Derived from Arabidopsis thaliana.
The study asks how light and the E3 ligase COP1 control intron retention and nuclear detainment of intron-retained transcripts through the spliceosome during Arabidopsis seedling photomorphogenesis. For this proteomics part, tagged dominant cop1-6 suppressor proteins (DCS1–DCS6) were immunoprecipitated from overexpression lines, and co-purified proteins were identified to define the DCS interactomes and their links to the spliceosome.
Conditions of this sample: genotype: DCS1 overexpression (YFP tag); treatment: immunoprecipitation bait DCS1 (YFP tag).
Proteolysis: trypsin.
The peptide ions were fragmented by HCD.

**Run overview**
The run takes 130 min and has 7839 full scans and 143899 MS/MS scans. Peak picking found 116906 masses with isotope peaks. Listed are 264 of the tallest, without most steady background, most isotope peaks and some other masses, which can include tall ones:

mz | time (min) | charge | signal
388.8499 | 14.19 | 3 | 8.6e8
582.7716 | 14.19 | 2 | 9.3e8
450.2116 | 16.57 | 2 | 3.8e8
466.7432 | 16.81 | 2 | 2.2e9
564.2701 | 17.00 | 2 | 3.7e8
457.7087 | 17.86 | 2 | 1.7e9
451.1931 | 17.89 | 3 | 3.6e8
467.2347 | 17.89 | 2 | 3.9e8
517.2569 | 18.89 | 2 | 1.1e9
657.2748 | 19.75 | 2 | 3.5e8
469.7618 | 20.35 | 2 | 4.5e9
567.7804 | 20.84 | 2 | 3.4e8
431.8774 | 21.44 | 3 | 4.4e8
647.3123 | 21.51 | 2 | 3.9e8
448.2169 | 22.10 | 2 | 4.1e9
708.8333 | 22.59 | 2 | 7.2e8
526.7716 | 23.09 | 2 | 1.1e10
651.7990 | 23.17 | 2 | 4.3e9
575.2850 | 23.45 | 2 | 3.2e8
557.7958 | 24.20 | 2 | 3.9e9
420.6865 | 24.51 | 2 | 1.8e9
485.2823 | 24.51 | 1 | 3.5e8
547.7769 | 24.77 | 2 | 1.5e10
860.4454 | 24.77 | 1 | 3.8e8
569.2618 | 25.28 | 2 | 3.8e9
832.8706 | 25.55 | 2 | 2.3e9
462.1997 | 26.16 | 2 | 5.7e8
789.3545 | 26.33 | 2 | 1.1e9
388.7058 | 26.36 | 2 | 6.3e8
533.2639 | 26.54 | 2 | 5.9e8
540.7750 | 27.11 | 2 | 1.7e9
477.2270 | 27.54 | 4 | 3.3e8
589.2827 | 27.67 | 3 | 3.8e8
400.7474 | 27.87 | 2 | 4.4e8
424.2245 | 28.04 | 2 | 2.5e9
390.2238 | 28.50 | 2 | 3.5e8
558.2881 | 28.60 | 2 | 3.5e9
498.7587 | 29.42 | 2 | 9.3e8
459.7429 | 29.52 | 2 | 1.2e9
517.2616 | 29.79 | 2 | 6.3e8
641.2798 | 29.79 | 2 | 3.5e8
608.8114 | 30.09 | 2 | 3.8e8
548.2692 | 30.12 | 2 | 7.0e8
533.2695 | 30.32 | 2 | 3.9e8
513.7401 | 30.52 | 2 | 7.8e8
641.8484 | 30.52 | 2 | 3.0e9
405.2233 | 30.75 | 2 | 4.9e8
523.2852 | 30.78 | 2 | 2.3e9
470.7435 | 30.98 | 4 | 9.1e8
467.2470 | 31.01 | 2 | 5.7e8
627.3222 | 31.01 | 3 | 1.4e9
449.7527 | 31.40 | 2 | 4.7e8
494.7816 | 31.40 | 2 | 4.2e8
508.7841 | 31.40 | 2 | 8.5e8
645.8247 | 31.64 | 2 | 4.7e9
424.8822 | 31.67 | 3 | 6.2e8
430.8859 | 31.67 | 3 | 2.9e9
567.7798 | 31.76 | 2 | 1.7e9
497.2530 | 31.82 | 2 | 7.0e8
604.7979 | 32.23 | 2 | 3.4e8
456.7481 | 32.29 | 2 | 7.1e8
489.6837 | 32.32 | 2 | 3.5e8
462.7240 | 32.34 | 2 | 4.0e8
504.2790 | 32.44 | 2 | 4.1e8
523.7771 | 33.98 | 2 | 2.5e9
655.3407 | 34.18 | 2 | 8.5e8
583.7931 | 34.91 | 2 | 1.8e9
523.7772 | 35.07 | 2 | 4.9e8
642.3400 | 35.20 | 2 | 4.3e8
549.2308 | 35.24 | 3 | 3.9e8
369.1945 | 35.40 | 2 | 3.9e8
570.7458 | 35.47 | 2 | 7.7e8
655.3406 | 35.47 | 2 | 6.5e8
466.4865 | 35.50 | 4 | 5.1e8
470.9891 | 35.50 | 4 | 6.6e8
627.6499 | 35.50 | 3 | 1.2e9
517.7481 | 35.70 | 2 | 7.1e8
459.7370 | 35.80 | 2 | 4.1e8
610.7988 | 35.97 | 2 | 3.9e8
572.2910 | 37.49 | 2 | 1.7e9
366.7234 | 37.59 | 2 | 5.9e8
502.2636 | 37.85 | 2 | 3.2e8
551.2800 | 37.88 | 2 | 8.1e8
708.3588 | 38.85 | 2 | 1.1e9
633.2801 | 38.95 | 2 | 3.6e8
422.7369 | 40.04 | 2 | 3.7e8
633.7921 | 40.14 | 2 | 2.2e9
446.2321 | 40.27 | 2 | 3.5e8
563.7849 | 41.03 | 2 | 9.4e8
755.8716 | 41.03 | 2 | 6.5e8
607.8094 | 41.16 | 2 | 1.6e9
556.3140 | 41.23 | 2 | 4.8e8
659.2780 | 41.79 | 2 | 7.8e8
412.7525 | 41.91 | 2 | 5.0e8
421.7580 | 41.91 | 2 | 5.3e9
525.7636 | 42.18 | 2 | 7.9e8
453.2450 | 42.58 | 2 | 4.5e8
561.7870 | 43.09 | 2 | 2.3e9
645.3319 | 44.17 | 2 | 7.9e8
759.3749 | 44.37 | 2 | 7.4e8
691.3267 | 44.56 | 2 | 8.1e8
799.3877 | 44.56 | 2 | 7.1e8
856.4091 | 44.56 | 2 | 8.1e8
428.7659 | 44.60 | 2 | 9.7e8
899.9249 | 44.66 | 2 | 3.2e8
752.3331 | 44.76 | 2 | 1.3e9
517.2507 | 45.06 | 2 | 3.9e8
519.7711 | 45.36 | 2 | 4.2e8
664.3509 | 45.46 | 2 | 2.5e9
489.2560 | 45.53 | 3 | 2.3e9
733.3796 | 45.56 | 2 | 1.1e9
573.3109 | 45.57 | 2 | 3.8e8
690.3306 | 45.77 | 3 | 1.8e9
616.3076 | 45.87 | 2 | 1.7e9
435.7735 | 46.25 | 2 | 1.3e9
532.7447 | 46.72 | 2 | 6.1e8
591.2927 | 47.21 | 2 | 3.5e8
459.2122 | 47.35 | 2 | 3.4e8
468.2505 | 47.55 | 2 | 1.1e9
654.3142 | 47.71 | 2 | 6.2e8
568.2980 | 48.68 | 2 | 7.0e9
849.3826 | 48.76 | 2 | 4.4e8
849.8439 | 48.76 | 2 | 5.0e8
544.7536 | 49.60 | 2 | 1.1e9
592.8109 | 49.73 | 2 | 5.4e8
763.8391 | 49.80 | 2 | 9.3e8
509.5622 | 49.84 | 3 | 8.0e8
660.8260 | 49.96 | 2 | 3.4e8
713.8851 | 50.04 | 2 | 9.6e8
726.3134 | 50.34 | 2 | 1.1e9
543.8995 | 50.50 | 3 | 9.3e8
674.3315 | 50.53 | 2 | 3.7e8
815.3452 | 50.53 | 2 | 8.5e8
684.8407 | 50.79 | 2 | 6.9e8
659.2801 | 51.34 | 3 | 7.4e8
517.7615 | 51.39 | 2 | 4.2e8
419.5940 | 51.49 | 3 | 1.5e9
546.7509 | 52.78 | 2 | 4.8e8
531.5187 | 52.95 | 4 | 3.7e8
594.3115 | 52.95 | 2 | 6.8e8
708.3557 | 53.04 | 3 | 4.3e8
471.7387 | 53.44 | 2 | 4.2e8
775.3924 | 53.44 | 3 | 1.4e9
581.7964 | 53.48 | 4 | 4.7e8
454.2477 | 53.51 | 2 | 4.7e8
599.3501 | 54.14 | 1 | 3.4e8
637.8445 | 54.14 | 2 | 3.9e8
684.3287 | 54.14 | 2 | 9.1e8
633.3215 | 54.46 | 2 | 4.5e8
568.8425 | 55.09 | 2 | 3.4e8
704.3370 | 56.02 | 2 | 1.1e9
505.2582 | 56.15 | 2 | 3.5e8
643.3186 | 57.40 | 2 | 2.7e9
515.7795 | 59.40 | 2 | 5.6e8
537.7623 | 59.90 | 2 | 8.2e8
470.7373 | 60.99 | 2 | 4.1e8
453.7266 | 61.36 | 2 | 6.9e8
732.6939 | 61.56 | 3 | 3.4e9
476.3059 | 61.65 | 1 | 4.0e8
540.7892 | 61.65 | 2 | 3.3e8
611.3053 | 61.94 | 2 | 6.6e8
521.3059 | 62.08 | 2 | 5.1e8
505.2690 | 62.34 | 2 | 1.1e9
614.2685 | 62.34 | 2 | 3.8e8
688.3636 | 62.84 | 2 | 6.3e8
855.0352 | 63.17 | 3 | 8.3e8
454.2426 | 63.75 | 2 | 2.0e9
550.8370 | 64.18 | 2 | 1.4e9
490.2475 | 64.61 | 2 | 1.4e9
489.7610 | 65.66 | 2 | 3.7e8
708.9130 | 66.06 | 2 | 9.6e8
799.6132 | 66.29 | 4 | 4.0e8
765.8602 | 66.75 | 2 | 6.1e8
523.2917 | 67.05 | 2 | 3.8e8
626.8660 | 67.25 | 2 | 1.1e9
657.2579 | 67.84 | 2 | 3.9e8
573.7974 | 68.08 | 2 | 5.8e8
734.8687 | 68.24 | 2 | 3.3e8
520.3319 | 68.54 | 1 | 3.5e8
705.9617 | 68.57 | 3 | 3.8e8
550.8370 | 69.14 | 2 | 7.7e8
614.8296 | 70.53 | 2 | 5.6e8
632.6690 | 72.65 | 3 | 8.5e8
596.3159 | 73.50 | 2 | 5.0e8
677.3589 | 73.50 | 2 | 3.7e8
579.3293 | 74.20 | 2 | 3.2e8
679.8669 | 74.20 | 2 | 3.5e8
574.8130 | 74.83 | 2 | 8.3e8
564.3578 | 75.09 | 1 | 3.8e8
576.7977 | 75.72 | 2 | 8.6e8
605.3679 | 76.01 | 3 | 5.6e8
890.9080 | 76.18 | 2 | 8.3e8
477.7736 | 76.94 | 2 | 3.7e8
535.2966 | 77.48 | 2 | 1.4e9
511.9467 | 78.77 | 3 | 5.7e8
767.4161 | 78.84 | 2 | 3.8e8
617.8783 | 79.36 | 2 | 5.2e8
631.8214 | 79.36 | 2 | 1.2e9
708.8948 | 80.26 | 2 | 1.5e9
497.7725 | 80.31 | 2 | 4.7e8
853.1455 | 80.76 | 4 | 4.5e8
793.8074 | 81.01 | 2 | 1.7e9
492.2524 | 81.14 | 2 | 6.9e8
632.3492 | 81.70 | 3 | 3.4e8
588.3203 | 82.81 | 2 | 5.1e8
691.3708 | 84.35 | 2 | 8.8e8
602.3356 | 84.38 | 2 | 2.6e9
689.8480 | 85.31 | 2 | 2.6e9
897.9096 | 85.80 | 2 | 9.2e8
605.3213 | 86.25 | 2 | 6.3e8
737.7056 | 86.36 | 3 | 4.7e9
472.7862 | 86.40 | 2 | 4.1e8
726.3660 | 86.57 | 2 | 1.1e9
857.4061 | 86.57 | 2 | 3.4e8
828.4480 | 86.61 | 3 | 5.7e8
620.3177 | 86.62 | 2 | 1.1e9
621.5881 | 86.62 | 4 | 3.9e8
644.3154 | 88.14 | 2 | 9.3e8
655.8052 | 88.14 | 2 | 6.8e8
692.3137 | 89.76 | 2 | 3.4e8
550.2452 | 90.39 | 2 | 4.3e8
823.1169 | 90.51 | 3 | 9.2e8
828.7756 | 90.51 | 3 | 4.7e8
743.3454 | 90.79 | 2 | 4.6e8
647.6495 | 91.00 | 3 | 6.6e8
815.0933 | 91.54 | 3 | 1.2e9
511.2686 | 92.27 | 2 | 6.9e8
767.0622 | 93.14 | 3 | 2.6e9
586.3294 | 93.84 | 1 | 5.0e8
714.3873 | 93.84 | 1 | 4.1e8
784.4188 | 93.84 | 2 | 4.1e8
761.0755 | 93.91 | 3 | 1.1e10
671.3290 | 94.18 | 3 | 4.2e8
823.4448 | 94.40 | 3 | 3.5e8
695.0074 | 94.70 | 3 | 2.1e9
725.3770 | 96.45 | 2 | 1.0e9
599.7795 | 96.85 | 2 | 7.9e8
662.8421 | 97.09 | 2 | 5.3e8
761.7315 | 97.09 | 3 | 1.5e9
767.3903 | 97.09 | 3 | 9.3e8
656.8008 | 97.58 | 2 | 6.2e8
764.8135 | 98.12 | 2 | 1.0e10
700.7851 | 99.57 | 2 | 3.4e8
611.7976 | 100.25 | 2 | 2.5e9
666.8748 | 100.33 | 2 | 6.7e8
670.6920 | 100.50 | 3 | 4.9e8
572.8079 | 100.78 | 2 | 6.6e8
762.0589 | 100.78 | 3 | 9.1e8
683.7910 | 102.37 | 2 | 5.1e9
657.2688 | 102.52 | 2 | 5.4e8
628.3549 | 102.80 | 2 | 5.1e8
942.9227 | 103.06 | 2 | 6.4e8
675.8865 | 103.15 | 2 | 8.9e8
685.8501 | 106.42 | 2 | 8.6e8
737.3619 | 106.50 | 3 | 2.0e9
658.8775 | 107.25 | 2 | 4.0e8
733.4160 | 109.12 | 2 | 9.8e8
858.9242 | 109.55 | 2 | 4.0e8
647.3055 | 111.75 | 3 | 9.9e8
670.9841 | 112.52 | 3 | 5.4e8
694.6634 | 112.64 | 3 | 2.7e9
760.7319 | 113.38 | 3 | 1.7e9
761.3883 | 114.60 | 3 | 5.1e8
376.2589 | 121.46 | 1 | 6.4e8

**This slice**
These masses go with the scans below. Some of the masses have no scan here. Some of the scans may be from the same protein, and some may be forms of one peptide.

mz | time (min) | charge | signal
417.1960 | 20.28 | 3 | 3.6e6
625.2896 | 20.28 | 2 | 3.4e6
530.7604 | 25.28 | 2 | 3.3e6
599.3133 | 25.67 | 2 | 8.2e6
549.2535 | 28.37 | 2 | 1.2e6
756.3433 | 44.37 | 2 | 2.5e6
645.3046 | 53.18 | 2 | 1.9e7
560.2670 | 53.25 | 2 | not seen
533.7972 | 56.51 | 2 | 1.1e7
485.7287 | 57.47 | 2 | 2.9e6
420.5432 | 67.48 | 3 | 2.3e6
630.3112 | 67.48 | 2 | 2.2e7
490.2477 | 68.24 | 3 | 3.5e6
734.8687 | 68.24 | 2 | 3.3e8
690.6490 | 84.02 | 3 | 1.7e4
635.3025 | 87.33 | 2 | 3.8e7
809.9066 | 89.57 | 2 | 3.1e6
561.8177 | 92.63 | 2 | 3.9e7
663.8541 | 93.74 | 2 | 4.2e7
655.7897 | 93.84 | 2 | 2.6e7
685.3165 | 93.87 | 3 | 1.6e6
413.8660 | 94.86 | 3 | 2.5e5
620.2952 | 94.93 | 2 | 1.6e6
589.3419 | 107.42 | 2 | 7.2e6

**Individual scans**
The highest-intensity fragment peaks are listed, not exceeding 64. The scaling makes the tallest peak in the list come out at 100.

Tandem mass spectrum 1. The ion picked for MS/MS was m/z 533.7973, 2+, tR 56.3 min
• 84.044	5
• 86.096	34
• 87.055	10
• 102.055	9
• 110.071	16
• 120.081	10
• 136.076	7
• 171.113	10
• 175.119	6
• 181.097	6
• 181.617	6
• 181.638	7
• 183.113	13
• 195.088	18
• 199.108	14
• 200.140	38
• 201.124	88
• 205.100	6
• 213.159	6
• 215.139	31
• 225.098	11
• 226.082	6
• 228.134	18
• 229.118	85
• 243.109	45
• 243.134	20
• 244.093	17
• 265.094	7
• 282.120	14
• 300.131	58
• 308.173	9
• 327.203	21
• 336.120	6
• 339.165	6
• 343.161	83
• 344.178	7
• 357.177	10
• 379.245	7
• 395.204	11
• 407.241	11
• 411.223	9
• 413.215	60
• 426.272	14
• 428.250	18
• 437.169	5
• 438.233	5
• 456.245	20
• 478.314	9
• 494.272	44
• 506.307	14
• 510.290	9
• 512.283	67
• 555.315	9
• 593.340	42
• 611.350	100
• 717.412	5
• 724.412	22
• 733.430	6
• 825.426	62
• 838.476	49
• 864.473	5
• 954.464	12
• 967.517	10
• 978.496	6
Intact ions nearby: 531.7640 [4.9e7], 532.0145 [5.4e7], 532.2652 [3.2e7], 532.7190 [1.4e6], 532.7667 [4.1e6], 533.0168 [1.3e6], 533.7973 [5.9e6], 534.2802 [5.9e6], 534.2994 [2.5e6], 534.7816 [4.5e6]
Peptide call: VENIVVIGHS
Estimated confidence: 99%
Source protein: Beta carbonic anhydrase 2, chloroplastic (BCA2, P42737) (or a close relative)
Assignments:
imm. E-H2O: 84.04
imm. L/I: 86.10
imm. N: 87.06
imm. E: 102.06
imm. H: 110.07
int(IG): 171.11
int(GH): 195.09
int(NI-CO): 200.14
a2+: 201.12
int(IV): 213.16
y2-H2O+: 225.10
int(EN-H2O): 226.08
int(NI): 228.13
b2+: 229.12
y2+: 243.11
int(EN): 244.09
y3-H2O+: 282.12
y3+: 300.13
int(IGH): 308.17
int(NIV): 327.20
int(ENI-H2O): 339.17
b3+: 343.16
int(ENI): 357.18
y4-H2O+: 395.20
int(VIGH): 407.24
y4+: 413.22
int(NIVV): 426.27
a4+: 428.25
b4-H2O+: 438.23
b4+: 456.25
y5-H2O+: 494.27
y5+: 512.28
b5+: 555.32
y6-H2O+: 593.34
y6+: 611.35
y8+: 838.48
y9+: 967.52

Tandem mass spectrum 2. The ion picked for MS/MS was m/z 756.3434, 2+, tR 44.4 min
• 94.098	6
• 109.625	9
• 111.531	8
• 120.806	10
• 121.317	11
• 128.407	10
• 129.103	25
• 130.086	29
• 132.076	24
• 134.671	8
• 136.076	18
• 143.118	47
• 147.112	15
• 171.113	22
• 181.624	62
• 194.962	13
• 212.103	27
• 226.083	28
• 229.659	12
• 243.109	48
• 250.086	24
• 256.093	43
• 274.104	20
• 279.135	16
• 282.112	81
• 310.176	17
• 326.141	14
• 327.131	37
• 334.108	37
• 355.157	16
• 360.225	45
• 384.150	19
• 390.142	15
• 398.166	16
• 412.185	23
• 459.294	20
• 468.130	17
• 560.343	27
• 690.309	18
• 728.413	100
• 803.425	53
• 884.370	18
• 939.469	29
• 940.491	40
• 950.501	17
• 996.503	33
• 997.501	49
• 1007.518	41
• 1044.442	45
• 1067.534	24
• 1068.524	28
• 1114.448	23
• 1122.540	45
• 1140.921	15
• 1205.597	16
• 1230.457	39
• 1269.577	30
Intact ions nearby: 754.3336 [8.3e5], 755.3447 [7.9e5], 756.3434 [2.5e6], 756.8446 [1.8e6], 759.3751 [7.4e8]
Peptide call: NQM[+15.9949]DGFDQTVNVK
Estimated confidence: 99%
Source protein: 26S proteasome regulatory subunit 6B homolog (RPT3, Q9SEI4)
Assignments:
y1-H2O+: 129.10
y1-NH3+: 130.09
y1+: 147.11
b2-NH3+: 226.08
b2+: 243.11
y3+: 360.23
b3+: 390.14
y4+: 459.29
y5+: 560.34
y12-H2O++: 690.31
y7+: 803.43
y8+: 950.50
y9+: 1007.52
y10+: 1122.54
y11+: 1269.58

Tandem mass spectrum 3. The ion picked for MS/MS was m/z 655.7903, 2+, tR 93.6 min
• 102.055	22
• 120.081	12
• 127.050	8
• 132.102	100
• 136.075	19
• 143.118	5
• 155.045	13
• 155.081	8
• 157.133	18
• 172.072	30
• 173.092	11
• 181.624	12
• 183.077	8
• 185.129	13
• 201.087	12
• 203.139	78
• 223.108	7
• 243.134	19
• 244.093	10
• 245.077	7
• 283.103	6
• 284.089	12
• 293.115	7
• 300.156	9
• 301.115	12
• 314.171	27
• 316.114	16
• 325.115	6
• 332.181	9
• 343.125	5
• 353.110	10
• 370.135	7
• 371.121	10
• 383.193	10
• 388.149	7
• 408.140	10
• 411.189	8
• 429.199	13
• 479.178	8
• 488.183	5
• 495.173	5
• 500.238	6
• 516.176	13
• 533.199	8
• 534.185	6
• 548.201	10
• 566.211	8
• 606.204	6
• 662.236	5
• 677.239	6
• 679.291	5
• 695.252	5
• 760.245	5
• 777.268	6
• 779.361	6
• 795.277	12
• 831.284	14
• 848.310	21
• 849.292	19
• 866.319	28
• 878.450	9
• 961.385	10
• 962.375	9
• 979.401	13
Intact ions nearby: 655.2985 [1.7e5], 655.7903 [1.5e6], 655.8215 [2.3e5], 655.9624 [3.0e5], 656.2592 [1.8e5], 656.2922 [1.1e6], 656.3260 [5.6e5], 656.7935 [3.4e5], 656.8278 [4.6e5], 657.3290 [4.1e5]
Peptide call: GNESYEDAIEAL
Estimated confidence: 99%
Source protein: Beta carbonic anhydrase 2, chloroplastic (BCA2, P42737)
Assignments:
imm. E: 102.06
y1+: 132.10
imm. Y: 136.08
b2-NH3+: 155.05
b2+: 172.07
int(EA-CO): 173.09
int(EA-H2O): 183.08
y2-H2O+: 185.13
int(EA): 201.09
y2+: 203.14
int(IE): 243.13
int(NE): 244.09
int(ED): 245.08
b3-H2O+: 283.10
b3-NH3+: 284.09
int(YE): 293.12
int(DAI): 300.16
b3+: 301.12
y3-H2O+: 314.17
int(EDA): 316.11
y3+: 332.18
b4-H2O+: 370.14
b4-NH3+: 371.12
b4+: 388.15
int(YED): 408.14
int(EDAI): 429.20
int(YEDA): 479.18
int(SYED): 495.17
b5-H2O+: 533.20
b5-NH3+: 534.19
b6-H2O+: 662.24
b7-H2O+: 777.27
b7+: 795.28
b8-H2O+: 848.31
b8-NH3+: 849.29
b8+: 866.32
b9-H2O+: 961.39
b9-NH3+: 962.38
b9+: 979.40

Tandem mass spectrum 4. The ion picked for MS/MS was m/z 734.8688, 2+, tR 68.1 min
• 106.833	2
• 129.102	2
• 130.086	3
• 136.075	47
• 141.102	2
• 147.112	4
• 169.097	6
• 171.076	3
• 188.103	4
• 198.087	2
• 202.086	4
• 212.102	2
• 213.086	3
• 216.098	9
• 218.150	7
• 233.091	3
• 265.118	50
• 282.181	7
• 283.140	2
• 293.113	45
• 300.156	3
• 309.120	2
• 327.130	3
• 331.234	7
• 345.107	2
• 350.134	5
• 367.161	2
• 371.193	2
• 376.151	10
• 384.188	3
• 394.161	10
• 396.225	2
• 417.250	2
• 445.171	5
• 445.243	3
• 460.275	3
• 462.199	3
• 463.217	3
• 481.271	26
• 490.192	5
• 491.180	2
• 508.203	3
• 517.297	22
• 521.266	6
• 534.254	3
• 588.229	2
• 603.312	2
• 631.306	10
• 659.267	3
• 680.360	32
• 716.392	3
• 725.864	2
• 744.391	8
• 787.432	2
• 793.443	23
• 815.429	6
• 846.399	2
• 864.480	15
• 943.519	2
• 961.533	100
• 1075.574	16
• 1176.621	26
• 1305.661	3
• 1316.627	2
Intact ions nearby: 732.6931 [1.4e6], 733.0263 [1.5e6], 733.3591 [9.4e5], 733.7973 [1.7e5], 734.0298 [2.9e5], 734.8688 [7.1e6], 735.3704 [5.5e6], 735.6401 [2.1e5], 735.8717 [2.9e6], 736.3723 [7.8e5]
Peptide call: YETNPALYGELAK
Estimated confidence: 99%
Source protein: Beta carbonic anhydrase 2, chloroplastic (BCA2, P42737) (or a close relative)
Assignments:
y1-H2O+: 129.10
y1-NH3+: 130.09
imm. Y: 136.08
int(PA-CO): 141.10
y1+: 147.11
int(PA): 169.10
int(TN-CO): 188.10
int(TN-H2O): 198.09
int(NP): 212.10
int(TN): 216.10
y2+: 218.15
a2+: 265.12
int(PAL): 282.18
int(NPA): 283.14
b2+: 293.11
int(GEL): 300.16
y3+: 331.23
int(YGE): 350.13
int(GELA): 371.19
b3-H2O+: 376.15
int(TNPA): 384.19
b3+: 394.16
int(NPAL): 396.23
int(PALY): 445.24
y4+: 460.28
int(LYGE): 463.22
y9++: 481.27
b4-H2O+: 490.19
b4-NH3+: 491.18
b4+: 508.20
y5+: 517.30
b5-NH3+: 588.23
int(PALYGE): 631.31
b6-NH3+: 659.27
y6+: 680.36
parent-H2O++: 725.86
y7+: 793.44
y8+: 864.48
y9-H2O+: 943.52
y9+: 961.53
y10+: 1075.57
y11+: 1176.62
y12+: 1305.66

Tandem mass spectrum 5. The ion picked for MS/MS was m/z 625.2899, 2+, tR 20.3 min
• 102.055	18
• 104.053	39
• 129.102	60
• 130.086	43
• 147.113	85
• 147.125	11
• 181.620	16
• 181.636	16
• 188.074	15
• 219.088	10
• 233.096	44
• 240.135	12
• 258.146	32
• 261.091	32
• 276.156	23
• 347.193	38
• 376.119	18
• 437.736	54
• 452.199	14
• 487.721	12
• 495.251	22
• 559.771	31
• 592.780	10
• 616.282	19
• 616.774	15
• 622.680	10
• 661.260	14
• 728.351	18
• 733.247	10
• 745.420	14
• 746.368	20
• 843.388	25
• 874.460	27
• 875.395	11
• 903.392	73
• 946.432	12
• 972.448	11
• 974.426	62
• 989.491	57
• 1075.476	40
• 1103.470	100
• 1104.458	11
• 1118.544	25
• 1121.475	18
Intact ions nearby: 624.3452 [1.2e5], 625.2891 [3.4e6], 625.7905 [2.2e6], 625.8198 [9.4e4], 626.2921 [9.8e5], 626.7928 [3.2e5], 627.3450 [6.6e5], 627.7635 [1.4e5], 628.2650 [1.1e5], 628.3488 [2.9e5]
Peptide call: MEDERIEAEK
Estimated confidence: 99%
Source protein: Large ribosomal subunit protein bL9c (AT9943_LOCUS12757, A0A7G2EQ94)
Assignments:
imm. E: 102.06
imm. M: 104.05
y1-H2O+: 129.10
y1-NH3+: 130.09
y1+: 147.11
a2+: 233.10
y2-H2O+: 258.15
b2+: 261.09
y2+: 276.16
y3+: 347.19
b3+: 376.12
y7++: 437.74
b7++: 452.20
b8++: 487.72
y8++: 495.25
y9++: 559.77
parent-H2O++: 616.28
parent-NH3++: 616.77
b5+: 661.26
y6+: 745.42
y7+: 874.46
a7+: 875.40
b7+: 903.39
a8+: 946.43
b8+: 974.43
y8+: 989.49
a9+: 1075.48
b9+: 1103.47
y9+: 1118.54

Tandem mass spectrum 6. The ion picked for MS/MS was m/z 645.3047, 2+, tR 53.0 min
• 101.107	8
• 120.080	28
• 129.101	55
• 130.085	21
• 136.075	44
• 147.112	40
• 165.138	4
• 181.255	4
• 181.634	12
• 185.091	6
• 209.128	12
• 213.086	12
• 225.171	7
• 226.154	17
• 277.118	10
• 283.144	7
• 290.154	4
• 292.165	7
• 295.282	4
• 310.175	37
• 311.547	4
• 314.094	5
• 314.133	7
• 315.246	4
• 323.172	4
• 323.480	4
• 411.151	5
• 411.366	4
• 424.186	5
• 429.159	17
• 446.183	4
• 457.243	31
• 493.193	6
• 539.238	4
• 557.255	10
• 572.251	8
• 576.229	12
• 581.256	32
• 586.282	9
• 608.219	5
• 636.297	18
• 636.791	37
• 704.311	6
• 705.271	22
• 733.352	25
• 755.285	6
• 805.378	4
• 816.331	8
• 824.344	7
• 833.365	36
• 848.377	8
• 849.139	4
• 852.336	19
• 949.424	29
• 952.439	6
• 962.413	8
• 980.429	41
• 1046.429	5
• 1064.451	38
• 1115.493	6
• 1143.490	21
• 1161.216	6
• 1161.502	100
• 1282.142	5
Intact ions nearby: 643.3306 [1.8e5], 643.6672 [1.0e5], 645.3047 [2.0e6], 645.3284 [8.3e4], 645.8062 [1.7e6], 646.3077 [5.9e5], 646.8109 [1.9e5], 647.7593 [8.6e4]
Peptide call: KPDTDFEFYK
Estimated confidence: 99%
Source protein: 26S proteasome regulatory subunit 6B homolog (RPT3, Q9SEI4)
Assignments:
a1+: 101.11
imm. F: 120.08
y1-H2O+: 129.10
y1-NH3+: 130.09
imm. Y: 136.08
y1+: 147.11
int(PD-CO): 185.09
b2-NH3+: 209.13
int(PD): 213.09
b2+: 226.15
int(FE): 277.12
y2-H2O+: 292.17
y2+: 310.18
int(PDT): 314.13
b3-H2O+: 323.17
int(FEF): 424.19
int(PDTD): 429.16
y3+: 457.24
int(TDFE): 493.19
b5-H2O+: 539.24
b5+: 557.26
b9++: 572.25
int(PDTDF): 576.23
y9++: 581.26
y4+: 586.28
parent-H2O++: 636.30
parent-NH3++: 636.79
int(PDTDFE): 705.27
y5+: 733.35
b7-NH3+: 816.33
b7+: 833.37
y6+: 848.38
y7+: 949.42
a8+: 952.44
b8-H2O+: 962.41
b8+: 980.43
y8+: 1064.45
a9+: 1115.49
b9+: 1143.49
y9+: 1161.50

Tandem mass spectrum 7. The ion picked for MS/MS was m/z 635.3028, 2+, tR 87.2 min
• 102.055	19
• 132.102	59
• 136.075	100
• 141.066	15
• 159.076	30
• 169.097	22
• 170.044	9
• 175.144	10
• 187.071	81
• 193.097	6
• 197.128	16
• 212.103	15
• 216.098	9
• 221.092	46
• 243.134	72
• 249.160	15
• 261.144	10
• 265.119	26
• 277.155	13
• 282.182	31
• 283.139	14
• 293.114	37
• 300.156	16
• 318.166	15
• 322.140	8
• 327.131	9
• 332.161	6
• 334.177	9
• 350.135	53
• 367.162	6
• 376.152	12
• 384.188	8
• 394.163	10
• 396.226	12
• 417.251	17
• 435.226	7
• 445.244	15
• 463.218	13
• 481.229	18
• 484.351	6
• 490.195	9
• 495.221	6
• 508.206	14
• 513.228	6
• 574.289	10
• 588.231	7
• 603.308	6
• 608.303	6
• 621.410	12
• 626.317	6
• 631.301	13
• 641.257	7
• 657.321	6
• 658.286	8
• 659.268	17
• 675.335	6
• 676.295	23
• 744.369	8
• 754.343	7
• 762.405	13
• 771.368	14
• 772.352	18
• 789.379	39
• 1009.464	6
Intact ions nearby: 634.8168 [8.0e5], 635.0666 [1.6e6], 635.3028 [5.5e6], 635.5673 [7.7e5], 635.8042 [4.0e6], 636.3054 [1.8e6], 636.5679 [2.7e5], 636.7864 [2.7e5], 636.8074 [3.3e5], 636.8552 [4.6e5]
Compared with scan 4, this peptide measures about 199.13 Da lighter. Recurring here: scan 4's b2+, b3+ and b4+. Moved by the same mass: scan 4's y3+ to 132.10 (y1+ here), y4+ to 261.14 (y2+ here), y5+ to 318.17 (y3+ here), y6+ to 481.23 (y4+ here), y9+ to 762.41 (y7+ here).
Peptide call: YETNPALYGEL
Estimated confidence: 99%
Source protein: Beta carbonic anhydrase 2, chloroplastic (BCA2, P42737) (or a close relative)
Assignments:
imm. E: 102.06
y1+: 132.10
imm. Y: 136.08
int(GE-CO): 159.08
int(PA): 169.10
int(GE): 187.07
int(YG-CO): 193.10
int(NP): 212.10
int(TN): 216.10
int(YG): 221.09
y2-H2O+: 243.13
int(LY-CO): 249.16
y2+: 261.14
a2+: 265.12
int(LY): 277.16
int(PAL): 282.18
int(NPA): 283.14
b2+: 293.11
y3-H2O+: 300.16
y3+: 318.17
int(LYG): 334.18
int(YGE): 350.14
b3-H2O+: 376.15
int(TNPA): 384.19
b3+: 394.16
int(NPAL): 396.23
int(PALY): 445.24
y4-H2O+: 463.22
y4+: 481.23
b4-H2O+: 490.20
b4+: 508.21
b5-NH3+: 588.23
b6-H2O+: 658.29
b6-NH3+: 659.27
b6+: 676.30
y7+: 762.41
b7-H2O+: 771.37
b7-NH3+: 772.35
b7+: 789.38
b9+: 1009.46

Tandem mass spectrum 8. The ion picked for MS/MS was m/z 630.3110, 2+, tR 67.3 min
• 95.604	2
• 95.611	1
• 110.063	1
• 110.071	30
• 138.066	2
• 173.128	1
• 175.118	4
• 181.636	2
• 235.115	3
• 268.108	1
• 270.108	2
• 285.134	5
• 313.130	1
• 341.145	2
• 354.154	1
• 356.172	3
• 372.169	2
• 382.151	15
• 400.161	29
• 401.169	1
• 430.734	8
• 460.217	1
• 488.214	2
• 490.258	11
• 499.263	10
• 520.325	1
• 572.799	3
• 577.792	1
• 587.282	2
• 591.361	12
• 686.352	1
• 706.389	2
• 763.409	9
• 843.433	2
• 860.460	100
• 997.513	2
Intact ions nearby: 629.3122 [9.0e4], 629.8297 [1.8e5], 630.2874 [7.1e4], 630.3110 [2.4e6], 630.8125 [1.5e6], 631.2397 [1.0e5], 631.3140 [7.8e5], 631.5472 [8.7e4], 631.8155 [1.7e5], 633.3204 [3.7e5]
Peptide call: DFHPGDAFVVR
Estimated confidence: 99%
Source protein: Beta carbonic anhydrase 2, chloroplastic (BCA2, P42737)
Assignments:
imm. H: 110.07
y1+: 175.12
int(PGD): 270.11
int(FH): 285.13
int(PGDA): 341.15
a3+: 372.17
b3-H2O+: 382.15
b3+: 400.16
y8++: 430.73
int(PGDAF): 488.21
y9-H2O++: 490.26
y9++: 499.26
y4+: 520.33
y10++: 572.80
int(PGDAFV): 587.28
y5+: 591.36
y6+: 706.39
y7+: 763.41
y8-NH3+: 843.43
y8+: 860.46
y9+: 997.51

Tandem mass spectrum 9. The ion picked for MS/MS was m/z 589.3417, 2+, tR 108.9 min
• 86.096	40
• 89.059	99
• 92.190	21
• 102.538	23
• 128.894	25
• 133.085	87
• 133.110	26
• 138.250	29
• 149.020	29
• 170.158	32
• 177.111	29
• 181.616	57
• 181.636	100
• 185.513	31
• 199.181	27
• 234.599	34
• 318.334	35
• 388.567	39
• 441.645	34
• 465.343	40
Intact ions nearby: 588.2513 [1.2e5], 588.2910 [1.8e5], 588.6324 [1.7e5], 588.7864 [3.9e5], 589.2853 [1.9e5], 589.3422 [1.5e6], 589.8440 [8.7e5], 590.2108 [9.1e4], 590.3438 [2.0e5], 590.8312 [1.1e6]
Peptide call: no confident match

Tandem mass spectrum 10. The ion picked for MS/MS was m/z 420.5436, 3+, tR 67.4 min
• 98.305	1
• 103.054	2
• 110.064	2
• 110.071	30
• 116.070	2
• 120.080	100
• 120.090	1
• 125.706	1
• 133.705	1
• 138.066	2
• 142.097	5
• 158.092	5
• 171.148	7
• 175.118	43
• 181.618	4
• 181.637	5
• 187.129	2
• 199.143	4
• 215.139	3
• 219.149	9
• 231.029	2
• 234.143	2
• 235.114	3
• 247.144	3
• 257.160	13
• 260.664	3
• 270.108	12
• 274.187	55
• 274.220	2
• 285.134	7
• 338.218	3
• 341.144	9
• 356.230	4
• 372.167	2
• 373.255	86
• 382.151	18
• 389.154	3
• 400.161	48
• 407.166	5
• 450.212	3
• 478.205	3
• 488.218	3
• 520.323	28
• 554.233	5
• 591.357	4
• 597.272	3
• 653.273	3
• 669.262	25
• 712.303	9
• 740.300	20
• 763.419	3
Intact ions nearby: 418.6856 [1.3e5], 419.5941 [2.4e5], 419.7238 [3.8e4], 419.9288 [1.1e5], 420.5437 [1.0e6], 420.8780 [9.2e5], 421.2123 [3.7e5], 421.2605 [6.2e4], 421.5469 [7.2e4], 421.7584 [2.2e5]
The same neutral mass as scan 8, in a different charge state and at about the same time. Recurring here: that scan's b3+, y1+, y4+, y5+ and y7+.
Peptide call: DFHPGDAFVVR
Estimated confidence: 99%
Source protein: Beta carbonic anhydrase 2, chloroplastic (BCA2, P42737)
Assignments:
imm. H: 110.07
imm. F: 120.08
y1-NH3+: 158.09
int(VV-CO): 171.15
y1+: 175.12
y3++: 187.13
int(VV): 199.14
int(FV-CO): 219.15
int(FV): 247.14
y2-NH3+: 257.16
y4++: 260.66
int(PGD): 270.11
y2+: 274.19
int(FH): 285.13
int(PGDA): 341.14
y3-NH3+: 356.23
a3+: 372.17
y3+: 373.26
b3-H2O+: 382.15
b3+: 400.16
int(HPGD): 407.17
y4+: 520.32
b5+: 554.23
y5+: 591.36
b6+: 669.26
a7+: 712.30
b7+: 740.30
y7+: 763.42

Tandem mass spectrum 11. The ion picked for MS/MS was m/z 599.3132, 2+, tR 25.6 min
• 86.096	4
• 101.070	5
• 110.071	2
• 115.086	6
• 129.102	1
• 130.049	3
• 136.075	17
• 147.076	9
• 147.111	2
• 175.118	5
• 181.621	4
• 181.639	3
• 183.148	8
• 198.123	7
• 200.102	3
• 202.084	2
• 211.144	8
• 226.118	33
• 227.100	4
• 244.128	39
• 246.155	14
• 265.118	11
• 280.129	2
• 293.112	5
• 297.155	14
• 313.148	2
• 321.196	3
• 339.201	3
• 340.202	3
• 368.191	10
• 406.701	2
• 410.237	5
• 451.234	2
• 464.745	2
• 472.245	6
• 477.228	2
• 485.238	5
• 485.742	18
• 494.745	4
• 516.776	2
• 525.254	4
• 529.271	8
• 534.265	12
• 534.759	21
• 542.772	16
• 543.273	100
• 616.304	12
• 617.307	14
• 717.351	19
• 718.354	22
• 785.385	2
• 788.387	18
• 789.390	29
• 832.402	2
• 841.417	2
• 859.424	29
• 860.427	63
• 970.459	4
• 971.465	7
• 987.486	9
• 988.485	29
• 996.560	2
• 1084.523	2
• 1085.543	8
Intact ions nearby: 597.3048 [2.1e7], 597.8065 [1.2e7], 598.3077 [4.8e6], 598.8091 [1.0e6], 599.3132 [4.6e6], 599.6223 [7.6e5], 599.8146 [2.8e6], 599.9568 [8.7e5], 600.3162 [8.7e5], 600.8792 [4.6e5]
Peptide call: IPQAATSGPEAR
Estimated confidence: 99%
Source protein: Large ribosomal subunit protein bL9c (AT9943_LOCUS12757, A0A7G2EQ94)
Assignments:
imm. L/I: 86.10
imm. Q: 101.07
y1+: 175.12
a2+: 183.15
b2+: 211.14
int(AAT-H2O): 226.12
int(AAT): 244.13
y2+: 246.16
int(PQA): 297.16
b3-H2O+: 321.20
b3+: 339.20
int(PQAA): 368.19
b4+: 410.24
y4+: 472.25
y10-H2O++: 485.24
y5+: 529.27
y11-NH3++: 534.27
y11++: 542.77
y6+: 616.30
y7+: 717.35
y8+: 788.39
y9-H2O+: 841.42
y9+: 859.42
y10-NH3+: 970.46
y10+: 987.49
y11+: 1084.52

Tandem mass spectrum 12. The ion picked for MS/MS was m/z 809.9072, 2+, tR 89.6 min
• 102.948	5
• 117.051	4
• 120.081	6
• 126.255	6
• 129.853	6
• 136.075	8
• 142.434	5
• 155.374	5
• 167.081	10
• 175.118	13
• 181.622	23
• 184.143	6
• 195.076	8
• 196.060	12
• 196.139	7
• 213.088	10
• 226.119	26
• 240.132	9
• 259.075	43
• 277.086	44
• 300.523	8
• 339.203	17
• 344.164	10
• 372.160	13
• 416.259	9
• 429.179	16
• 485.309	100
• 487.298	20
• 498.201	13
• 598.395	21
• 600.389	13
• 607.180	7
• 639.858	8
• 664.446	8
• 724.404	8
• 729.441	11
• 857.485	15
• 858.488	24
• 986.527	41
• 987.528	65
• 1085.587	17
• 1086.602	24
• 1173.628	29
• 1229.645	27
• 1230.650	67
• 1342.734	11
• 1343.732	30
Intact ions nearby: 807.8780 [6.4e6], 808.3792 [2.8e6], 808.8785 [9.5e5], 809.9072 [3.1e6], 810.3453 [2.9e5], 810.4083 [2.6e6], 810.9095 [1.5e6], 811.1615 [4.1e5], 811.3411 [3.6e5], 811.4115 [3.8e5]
Peptide call: EM[+15.9949]IGSVEEQLAQLR
Estimated confidence: 99%
Source protein: Keratin, type I cytoskeletal 14 (KRT14, P02533, Homo sapiens) (or a close relative), a common contaminant
Assignments:
y1+: 175.12
b2-CH4SO+: 213.09
b2-H2O+: 259.08
b2+: 277.09
b3-H2O+: 372.16
y3+: 416.26
b4-H2O+: 429.18
y4+: 487.30
y5+: 600.39
y7+: 857.49
y8+: 986.53
y9+: 1085.59
y11+: 1229.65
y12+: 1342.73

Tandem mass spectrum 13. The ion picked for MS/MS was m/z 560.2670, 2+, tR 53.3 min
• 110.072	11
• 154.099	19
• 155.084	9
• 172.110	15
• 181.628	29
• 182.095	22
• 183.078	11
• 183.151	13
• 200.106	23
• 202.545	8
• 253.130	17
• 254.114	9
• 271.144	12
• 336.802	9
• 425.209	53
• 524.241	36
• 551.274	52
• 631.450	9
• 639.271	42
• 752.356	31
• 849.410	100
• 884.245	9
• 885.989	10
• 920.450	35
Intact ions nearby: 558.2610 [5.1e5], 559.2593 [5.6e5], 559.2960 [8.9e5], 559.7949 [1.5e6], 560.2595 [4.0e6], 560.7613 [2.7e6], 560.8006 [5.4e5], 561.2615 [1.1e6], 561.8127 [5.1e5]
Peptide call: QAAPLDSMMR
Estimated confidence: 99%
Source protein: hypothetical protein (AT9943_LOCUS18461, A0A7G2F653)
Assignments:
a2+: 172.11
b2-H2O+: 182.10
b2-NH3+: 183.08
b2+: 200.11
b3+: 271.14
y7++: 425.21
y4+: 524.24
parent-H2O++: 551.27
y5+: 639.27
y6+: 752.36
y7+: 849.41
y8+: 920.45

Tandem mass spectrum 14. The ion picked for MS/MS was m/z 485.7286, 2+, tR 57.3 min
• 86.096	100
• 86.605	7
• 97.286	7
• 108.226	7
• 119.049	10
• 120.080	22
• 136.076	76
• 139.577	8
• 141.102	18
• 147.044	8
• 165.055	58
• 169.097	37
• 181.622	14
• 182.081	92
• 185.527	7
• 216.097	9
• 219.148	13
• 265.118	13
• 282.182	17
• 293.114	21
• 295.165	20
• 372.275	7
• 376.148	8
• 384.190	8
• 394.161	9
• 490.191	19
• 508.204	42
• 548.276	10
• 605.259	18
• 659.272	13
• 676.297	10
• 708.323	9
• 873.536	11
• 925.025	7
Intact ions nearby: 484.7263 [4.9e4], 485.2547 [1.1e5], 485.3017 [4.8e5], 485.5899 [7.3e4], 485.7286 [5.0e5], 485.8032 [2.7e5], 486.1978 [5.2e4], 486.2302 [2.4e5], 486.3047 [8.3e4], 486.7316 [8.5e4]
Relative to scan 7, the neutral mass is about 299.15 Da lighter. Recurring here: scan 7's b2+, b3+, b4+ and b6+. Shifted by that mass: that scan's y4+ to 182.08 (y1+ here).
Peptide call: YETNPALY
Estimated confidence: 99%
Source protein: Beta carbonic anhydrase 2, chloroplastic (BCA2, P42737) (or a close relative)
Assignments:
imm. L/I: 86.10
imm. Y: 136.08
int(PA-CO): 141.10
int(PA): 169.10
y1+: 182.08
int(TN): 216.10
a2+: 265.12
int(PAL): 282.18
b2+: 293.11
y2+: 295.17
b3-H2O+: 376.15
int(TNPA): 384.19
b3+: 394.16
b4-H2O+: 490.19
b4+: 508.20
b5+: 605.26
b6-NH3+: 659.27
b6+: 676.30

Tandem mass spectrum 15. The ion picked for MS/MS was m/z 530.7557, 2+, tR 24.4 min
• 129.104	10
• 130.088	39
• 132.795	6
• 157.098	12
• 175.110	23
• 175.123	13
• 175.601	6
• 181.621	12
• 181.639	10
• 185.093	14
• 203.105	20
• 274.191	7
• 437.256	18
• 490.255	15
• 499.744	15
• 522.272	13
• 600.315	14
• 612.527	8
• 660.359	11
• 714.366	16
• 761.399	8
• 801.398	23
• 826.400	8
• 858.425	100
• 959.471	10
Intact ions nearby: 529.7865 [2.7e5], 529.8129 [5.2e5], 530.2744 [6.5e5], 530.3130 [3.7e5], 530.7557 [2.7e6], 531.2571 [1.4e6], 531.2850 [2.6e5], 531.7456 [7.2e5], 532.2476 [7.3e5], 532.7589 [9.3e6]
Peptide call: TTGSNYYVR
Estimated confidence: 99%
Source protein: 26S proteasome regulatory subunit 6B homolog (RPT3, Q9SEI4)
Assignments:
a2+: 175.11
y1+: 175.12
b2-H2O+: 185.09
b2+: 203.11
y2+: 274.19
y3+: 437.26
y5+: 714.37
y6+: 801.40
y7+: 858.43
y8+: 959.47

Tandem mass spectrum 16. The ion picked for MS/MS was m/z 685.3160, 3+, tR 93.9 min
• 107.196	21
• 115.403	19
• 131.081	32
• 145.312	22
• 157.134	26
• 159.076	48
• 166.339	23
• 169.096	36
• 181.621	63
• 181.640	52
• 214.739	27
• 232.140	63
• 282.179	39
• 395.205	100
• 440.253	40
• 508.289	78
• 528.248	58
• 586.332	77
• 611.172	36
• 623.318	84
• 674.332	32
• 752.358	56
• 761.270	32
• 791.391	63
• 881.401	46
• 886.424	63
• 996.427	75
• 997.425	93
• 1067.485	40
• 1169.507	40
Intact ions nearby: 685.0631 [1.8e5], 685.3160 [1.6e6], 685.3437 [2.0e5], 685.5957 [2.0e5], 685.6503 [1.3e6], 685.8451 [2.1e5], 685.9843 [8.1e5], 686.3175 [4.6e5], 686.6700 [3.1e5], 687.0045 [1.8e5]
Peptide call: ASPALMDLSTADEEDLYGR
Estimated confidence: 99%
Source protein: 26S proteasome regulatory subunit 6B homolog (RPT3, Q9SEI4)
Assignments:
a2+: 131.08
b2+: 159.08
int(PA): 169.10
y2+: 232.14
int(PAL): 282.18
y3+: 395.21
b5+: 440.25
y4+: 508.29
int(PALMD): 528.25
y5+: 623.32
y6+: 752.36
y7+: 881.40
b9+: 886.42
y8+: 996.43
y8+ M+1: 997.43

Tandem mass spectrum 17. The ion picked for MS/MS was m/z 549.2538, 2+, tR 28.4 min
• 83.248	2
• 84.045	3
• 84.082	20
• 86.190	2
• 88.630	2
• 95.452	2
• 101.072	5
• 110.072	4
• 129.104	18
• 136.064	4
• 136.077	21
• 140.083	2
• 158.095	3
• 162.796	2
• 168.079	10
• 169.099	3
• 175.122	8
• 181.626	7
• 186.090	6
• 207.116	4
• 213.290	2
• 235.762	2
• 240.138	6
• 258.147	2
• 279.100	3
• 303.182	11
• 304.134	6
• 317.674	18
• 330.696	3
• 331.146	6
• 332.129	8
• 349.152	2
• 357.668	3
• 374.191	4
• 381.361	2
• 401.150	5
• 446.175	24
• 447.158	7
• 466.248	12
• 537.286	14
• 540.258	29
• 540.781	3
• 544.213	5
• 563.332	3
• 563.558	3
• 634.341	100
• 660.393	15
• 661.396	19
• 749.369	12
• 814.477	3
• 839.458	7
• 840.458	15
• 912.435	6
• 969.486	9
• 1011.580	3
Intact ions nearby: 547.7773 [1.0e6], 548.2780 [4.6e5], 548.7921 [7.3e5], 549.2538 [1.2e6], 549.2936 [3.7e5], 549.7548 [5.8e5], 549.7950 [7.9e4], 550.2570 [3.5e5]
Peptide call: QGYDPAYGAR
Estimated confidence: 99%
Source protein: Chaperone protein ClpD, chloroplastic (CLPD, P42762)
Assignments:
imm. Q-NH3: 84.05
a1+: 101.07
imm. Y: 136.08
a2+: 158.10
b2-H2O+: 168.08
int(PA): 169.10
y1+: 175.12
b2+: 186.09
int(YD): 279.10
y3+: 303.18
y6++: 317.67
b3-H2O+: 331.15
b3-NH3+: 332.13
b3+: 349.15
b4-H2O+: 446.18
b4-NH3+: 447.16
y4+: 466.25
y5+: 537.29
parent-H2O++: 540.26
b5-NH3+: 544.21
y6+: 634.34
y7+: 749.37
y8+: 912.44

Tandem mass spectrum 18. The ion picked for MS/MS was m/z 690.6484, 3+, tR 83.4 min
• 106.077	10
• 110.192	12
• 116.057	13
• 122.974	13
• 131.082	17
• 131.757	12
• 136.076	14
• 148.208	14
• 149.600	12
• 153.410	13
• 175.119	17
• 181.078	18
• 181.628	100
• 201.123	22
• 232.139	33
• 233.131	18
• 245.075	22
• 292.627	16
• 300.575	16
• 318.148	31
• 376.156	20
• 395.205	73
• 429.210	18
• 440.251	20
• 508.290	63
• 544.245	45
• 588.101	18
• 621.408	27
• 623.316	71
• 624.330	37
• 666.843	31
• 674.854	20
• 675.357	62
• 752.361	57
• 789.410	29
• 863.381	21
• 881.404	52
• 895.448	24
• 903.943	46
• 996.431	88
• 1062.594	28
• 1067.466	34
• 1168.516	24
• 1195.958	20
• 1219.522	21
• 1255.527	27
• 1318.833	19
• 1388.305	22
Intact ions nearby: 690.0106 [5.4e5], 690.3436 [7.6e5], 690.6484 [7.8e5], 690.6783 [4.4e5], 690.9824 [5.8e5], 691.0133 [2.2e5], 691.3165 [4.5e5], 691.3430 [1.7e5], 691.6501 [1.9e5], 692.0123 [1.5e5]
Against scan 16, the neutral mass is about 16.00 Da heavier. The peaks in common include scan 16's b5+, y2+, y3+, y4+, y5+, y6+, y7+ and y8+.
Peptide call: ASPALM[+15.9949]DLSTADEEDLYGR
Estimated confidence: 99%
Source protein: 26S proteasome regulatory subunit 6B homolog (RPT3, Q9SEI4)
Assignments:
a2+: 131.08
imm. Y: 136.08
y1+: 175.12
int(LS): 201.12
y2+: 232.14
int(DE): 245.08
int(LM[+15.9949]D): 376.16
y3+: 395.21
b5+: 440.25
y4+: 508.29
int(PALM[+15.9949]D): 544.25
y5+: 623.32
y6+: 752.36
y7+: 881.40
y8+: 996.43
y9+: 1067.47
y10+: 1168.52

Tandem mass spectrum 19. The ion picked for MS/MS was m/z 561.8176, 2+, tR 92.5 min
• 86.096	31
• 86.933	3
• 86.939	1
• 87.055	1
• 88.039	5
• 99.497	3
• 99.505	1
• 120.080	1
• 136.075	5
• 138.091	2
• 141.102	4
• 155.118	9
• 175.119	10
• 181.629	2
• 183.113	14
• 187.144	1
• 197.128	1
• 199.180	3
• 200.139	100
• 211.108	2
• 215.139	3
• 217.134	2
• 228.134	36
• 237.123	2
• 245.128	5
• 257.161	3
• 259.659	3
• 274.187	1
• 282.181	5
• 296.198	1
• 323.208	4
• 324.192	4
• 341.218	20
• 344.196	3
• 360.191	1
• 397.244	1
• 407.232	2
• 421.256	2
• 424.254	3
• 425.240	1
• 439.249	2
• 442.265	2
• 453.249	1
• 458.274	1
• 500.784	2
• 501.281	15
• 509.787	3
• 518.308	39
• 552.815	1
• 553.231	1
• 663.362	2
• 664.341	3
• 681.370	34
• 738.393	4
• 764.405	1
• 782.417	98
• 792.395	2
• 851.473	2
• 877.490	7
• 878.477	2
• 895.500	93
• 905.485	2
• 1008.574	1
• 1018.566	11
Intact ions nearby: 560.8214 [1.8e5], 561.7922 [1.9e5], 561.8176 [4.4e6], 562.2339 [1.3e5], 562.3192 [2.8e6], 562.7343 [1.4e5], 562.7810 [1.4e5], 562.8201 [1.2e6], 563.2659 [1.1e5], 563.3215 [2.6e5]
Peptide call: NLLTYPFVR
Estimated confidence: 99%
Source protein: Beta carbonic anhydrase 2, chloroplastic (BCA2, P42737) (or a close relative)
Assignments:
imm. L/I: 86.10
a1+: 87.06
imm. F: 120.08
imm. Y: 136.08
y1+: 175.12
int(LT-CO): 187.14
int(LT-H2O): 197.13
a2+: 200.14
b2-NH3+: 211.11
int(LT): 215.14
int(PF-CO): 217.13
b2+: 228.13
int(PF): 245.13
y2-NH3+: 257.16
y4++: 259.66
y2+: 274.19
b3-H2O+: 323.21
b3-NH3+: 324.19
b3+: 341.22
int(PFV): 344.20
y3+: 421.26
b4-H2O+: 424.25
b4-NH3+: 425.24
y7-H2O++: 439.25
b4+: 442.27
y4-NH3+: 501.28
y4+: 518.31
parent-H2O++: 552.82
y5-NH3+: 664.34
y5+: 681.37
y6-H2O+: 764.41
y6+: 782.42
y7-H2O+: 877.49
y7-NH3+: 878.48
y7+: 895.50

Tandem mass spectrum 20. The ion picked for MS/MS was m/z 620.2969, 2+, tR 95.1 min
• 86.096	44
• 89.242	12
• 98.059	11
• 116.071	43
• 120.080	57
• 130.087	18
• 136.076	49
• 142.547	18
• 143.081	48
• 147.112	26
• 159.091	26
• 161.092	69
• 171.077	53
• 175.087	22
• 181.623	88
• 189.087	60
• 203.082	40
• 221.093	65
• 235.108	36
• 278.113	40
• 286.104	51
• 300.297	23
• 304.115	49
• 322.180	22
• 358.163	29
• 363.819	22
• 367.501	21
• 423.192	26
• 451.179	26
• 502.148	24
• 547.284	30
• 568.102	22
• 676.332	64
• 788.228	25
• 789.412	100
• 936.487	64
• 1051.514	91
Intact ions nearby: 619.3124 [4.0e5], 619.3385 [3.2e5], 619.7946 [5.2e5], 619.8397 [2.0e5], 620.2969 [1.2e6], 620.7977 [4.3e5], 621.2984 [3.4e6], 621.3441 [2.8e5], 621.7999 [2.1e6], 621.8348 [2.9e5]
Peptide call: STDFIEDWVK
Estimated confidence: 99%
Source protein: Beta carbonic anhydrase 2, chloroplastic (BCA2, P42737) (or a close relative)
Assignments:
imm. L/I: 86.10
imm. F: 120.08
y1-NH3+: 130.09
y1+: 147.11
imm. W: 159.09
a2+: 161.09
b2-H2O+: 171.08
b2+: 189.09
b3-H2O+: 286.10
b3+: 304.12
int(IED): 358.16
b4+: 451.18
y4+: 547.28
y5+: 676.33
y6+: 789.41
y7+: 936.49
y8+: 1051.51

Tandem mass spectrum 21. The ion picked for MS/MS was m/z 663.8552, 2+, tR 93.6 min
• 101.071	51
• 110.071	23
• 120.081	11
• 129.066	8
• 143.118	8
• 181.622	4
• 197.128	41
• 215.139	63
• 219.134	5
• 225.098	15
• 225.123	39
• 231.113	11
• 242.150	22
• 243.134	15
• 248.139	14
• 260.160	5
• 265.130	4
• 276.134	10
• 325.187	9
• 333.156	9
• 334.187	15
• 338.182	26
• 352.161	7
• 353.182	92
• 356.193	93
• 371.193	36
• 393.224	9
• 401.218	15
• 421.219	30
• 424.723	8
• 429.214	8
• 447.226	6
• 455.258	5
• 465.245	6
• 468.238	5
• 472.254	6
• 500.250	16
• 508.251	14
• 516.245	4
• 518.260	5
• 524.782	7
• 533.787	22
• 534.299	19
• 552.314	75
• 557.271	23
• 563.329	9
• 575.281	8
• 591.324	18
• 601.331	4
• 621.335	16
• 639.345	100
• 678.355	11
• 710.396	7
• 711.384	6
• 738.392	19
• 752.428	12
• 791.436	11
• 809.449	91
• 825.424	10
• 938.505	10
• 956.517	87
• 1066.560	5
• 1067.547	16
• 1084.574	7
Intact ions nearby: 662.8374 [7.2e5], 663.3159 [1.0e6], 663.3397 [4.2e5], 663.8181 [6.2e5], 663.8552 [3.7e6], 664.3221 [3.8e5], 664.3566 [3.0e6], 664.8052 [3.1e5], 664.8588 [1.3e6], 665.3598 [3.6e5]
Peptide call: ELQFGISPVHSI
Estimated confidence: 99%
Source protein: Beta carbonic anhydrase 2, chloroplastic (BCA2, P42737)
Assignments:
imm. Q: 101.07
imm. H: 110.07
imm. F: 120.08
int(PV): 197.13
a2+: 215.14
y2+: 219.13
int(HS): 225.10
b2-H2O+: 225.12
int(LQ): 242.15
b2+: 243.13
int(QF-CO): 248.14
int(QF): 276.13
int(QFG): 333.16
int(PVH): 334.19
y3-H2O+: 338.18
b3-H2O+: 353.18
y3+: 356.19
b3+: 371.19
int(SPVH): 421.22
y4+: 455.26
b4-H2O+: 500.25
b4+: 518.26
y10-H2O++: 533.79
y5-H2O+: 534.30
y5+: 552.31
b5-H2O+: 557.27
b5+: 575.28
y6-H2O+: 621.34
y6+: 639.35
y7+: 752.43
y8-H2O+: 791.44
y8+: 809.45
y9-H2O+: 938.51
y9+: 956.52
y10-H2O+: 1066.56
y10-NH3+: 1067.55
y10+: 1084.57

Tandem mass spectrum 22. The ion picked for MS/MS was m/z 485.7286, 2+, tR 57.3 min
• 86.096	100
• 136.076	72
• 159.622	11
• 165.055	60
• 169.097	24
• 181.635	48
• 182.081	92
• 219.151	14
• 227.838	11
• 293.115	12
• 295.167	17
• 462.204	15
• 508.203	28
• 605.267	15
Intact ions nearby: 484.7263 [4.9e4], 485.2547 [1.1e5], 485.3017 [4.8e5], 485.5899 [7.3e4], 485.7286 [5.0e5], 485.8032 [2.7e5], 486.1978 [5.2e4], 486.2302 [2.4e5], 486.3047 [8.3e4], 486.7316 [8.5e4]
Same precursor as scan 14 and at about the same time. The peaks in common include that scan's b2+, b4+, b5+, y1+ and y2+.
Peptide call: YETNPALY
Estimated confidence: 99%
Source protein: Beta carbonic anhydrase 2, chloroplastic (BCA2, P42737) (or a close relative)
Assignments:
imm. L/I: 86.10
imm. Y: 136.08
int(PA): 169.10
y1+: 182.08
b2+: 293.12
y2+: 295.17
b4+: 508.20
b5+: 605.27

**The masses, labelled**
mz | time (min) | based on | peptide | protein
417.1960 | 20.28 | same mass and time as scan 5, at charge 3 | MEDERIEAEK | Large ribosomal subunit protein bL9c (A0A7G2EQ94)
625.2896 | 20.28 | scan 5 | MEDERIEAEK | Large ribosomal subunit protein bL9c (A0A7G2EQ94)
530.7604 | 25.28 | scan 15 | TTGSNYYVR | RPT3
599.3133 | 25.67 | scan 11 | IPQAATSGPEAR | Large ribosomal subunit protein bL9c (A0A7G2EQ94)
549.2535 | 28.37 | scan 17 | QGYDPAYGAR | CLPD
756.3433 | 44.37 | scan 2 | NQM[+15.9949]DGFDQTVNVK | RPT3
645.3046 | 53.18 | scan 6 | KPDTDFEFYK | RPT3
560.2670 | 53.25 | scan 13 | QAAPLDSMMR | hypothetical protein (A0A7G2F653)
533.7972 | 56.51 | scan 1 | VENIVVIGHS | BCA2 (or a close relative)
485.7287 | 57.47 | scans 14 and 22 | YETNPALY | BCA2 (or a close relative)
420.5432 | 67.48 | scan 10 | DFHPGDAFVVR | BCA2
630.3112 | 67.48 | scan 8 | DFHPGDAFVVR | BCA2
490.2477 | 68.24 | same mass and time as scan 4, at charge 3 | YETNPALYGELAK | BCA2 (or a close relative)
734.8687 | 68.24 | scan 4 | YETNPALYGELAK | BCA2 (or a close relative)
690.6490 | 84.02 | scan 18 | ASPALM[+15.9949]DLSTADEEDLYGR | RPT3
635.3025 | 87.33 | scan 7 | YETNPALYGEL | BCA2 (or a close relative)
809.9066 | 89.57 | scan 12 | EM[+15.9949]IGSVEEQLAQLR | KRT14 of Homo sapiens (or a close relative), a contaminant
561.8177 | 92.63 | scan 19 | NLLTYPFVR | BCA2 (or a close relative)
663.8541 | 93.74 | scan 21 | ELQFGISPVHSI | BCA2
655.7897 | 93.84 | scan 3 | GNESYEDAIEAL | BCA2
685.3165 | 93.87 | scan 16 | ASPALMDLSTADEEDLYGR | RPT3
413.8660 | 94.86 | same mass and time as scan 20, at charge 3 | STDFIEDWVK | BCA2 (or a close relative)
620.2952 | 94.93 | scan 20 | STDFIEDWVK | BCA2 (or a close relative)
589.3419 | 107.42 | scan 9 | not assigned | -

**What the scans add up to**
- Scans 1, 3, 4, 7, 8, 10, 14, 19, 20, 21 and 22: 9 peptides of Beta carbonic anhydrase 2, chloroplastic (BCA2, P42737). These scans cover residues 74-85, 139-151, 174-184, 214-223, 241-250, 286-294 and 320-331 of its 331 residues. 6 of the peptides could also come from a close relative.
- Scans 2, 6, 15, 16 and 18: 4 peptides of 26S proteasome regulatory subunit 6B homolog (RPT3, Q9SEI4). These scans cover residues 15-33, 96-104, 284-296 and 399-408 of its 408 residues.
- Scans 5 and 11: 2 peptides of Large ribosomal subunit protein bL9c (AT9943_LOCUS12757, A0A7G2EQ94). These scans cover residues 473-484 and 922-931 of its 1021 residues.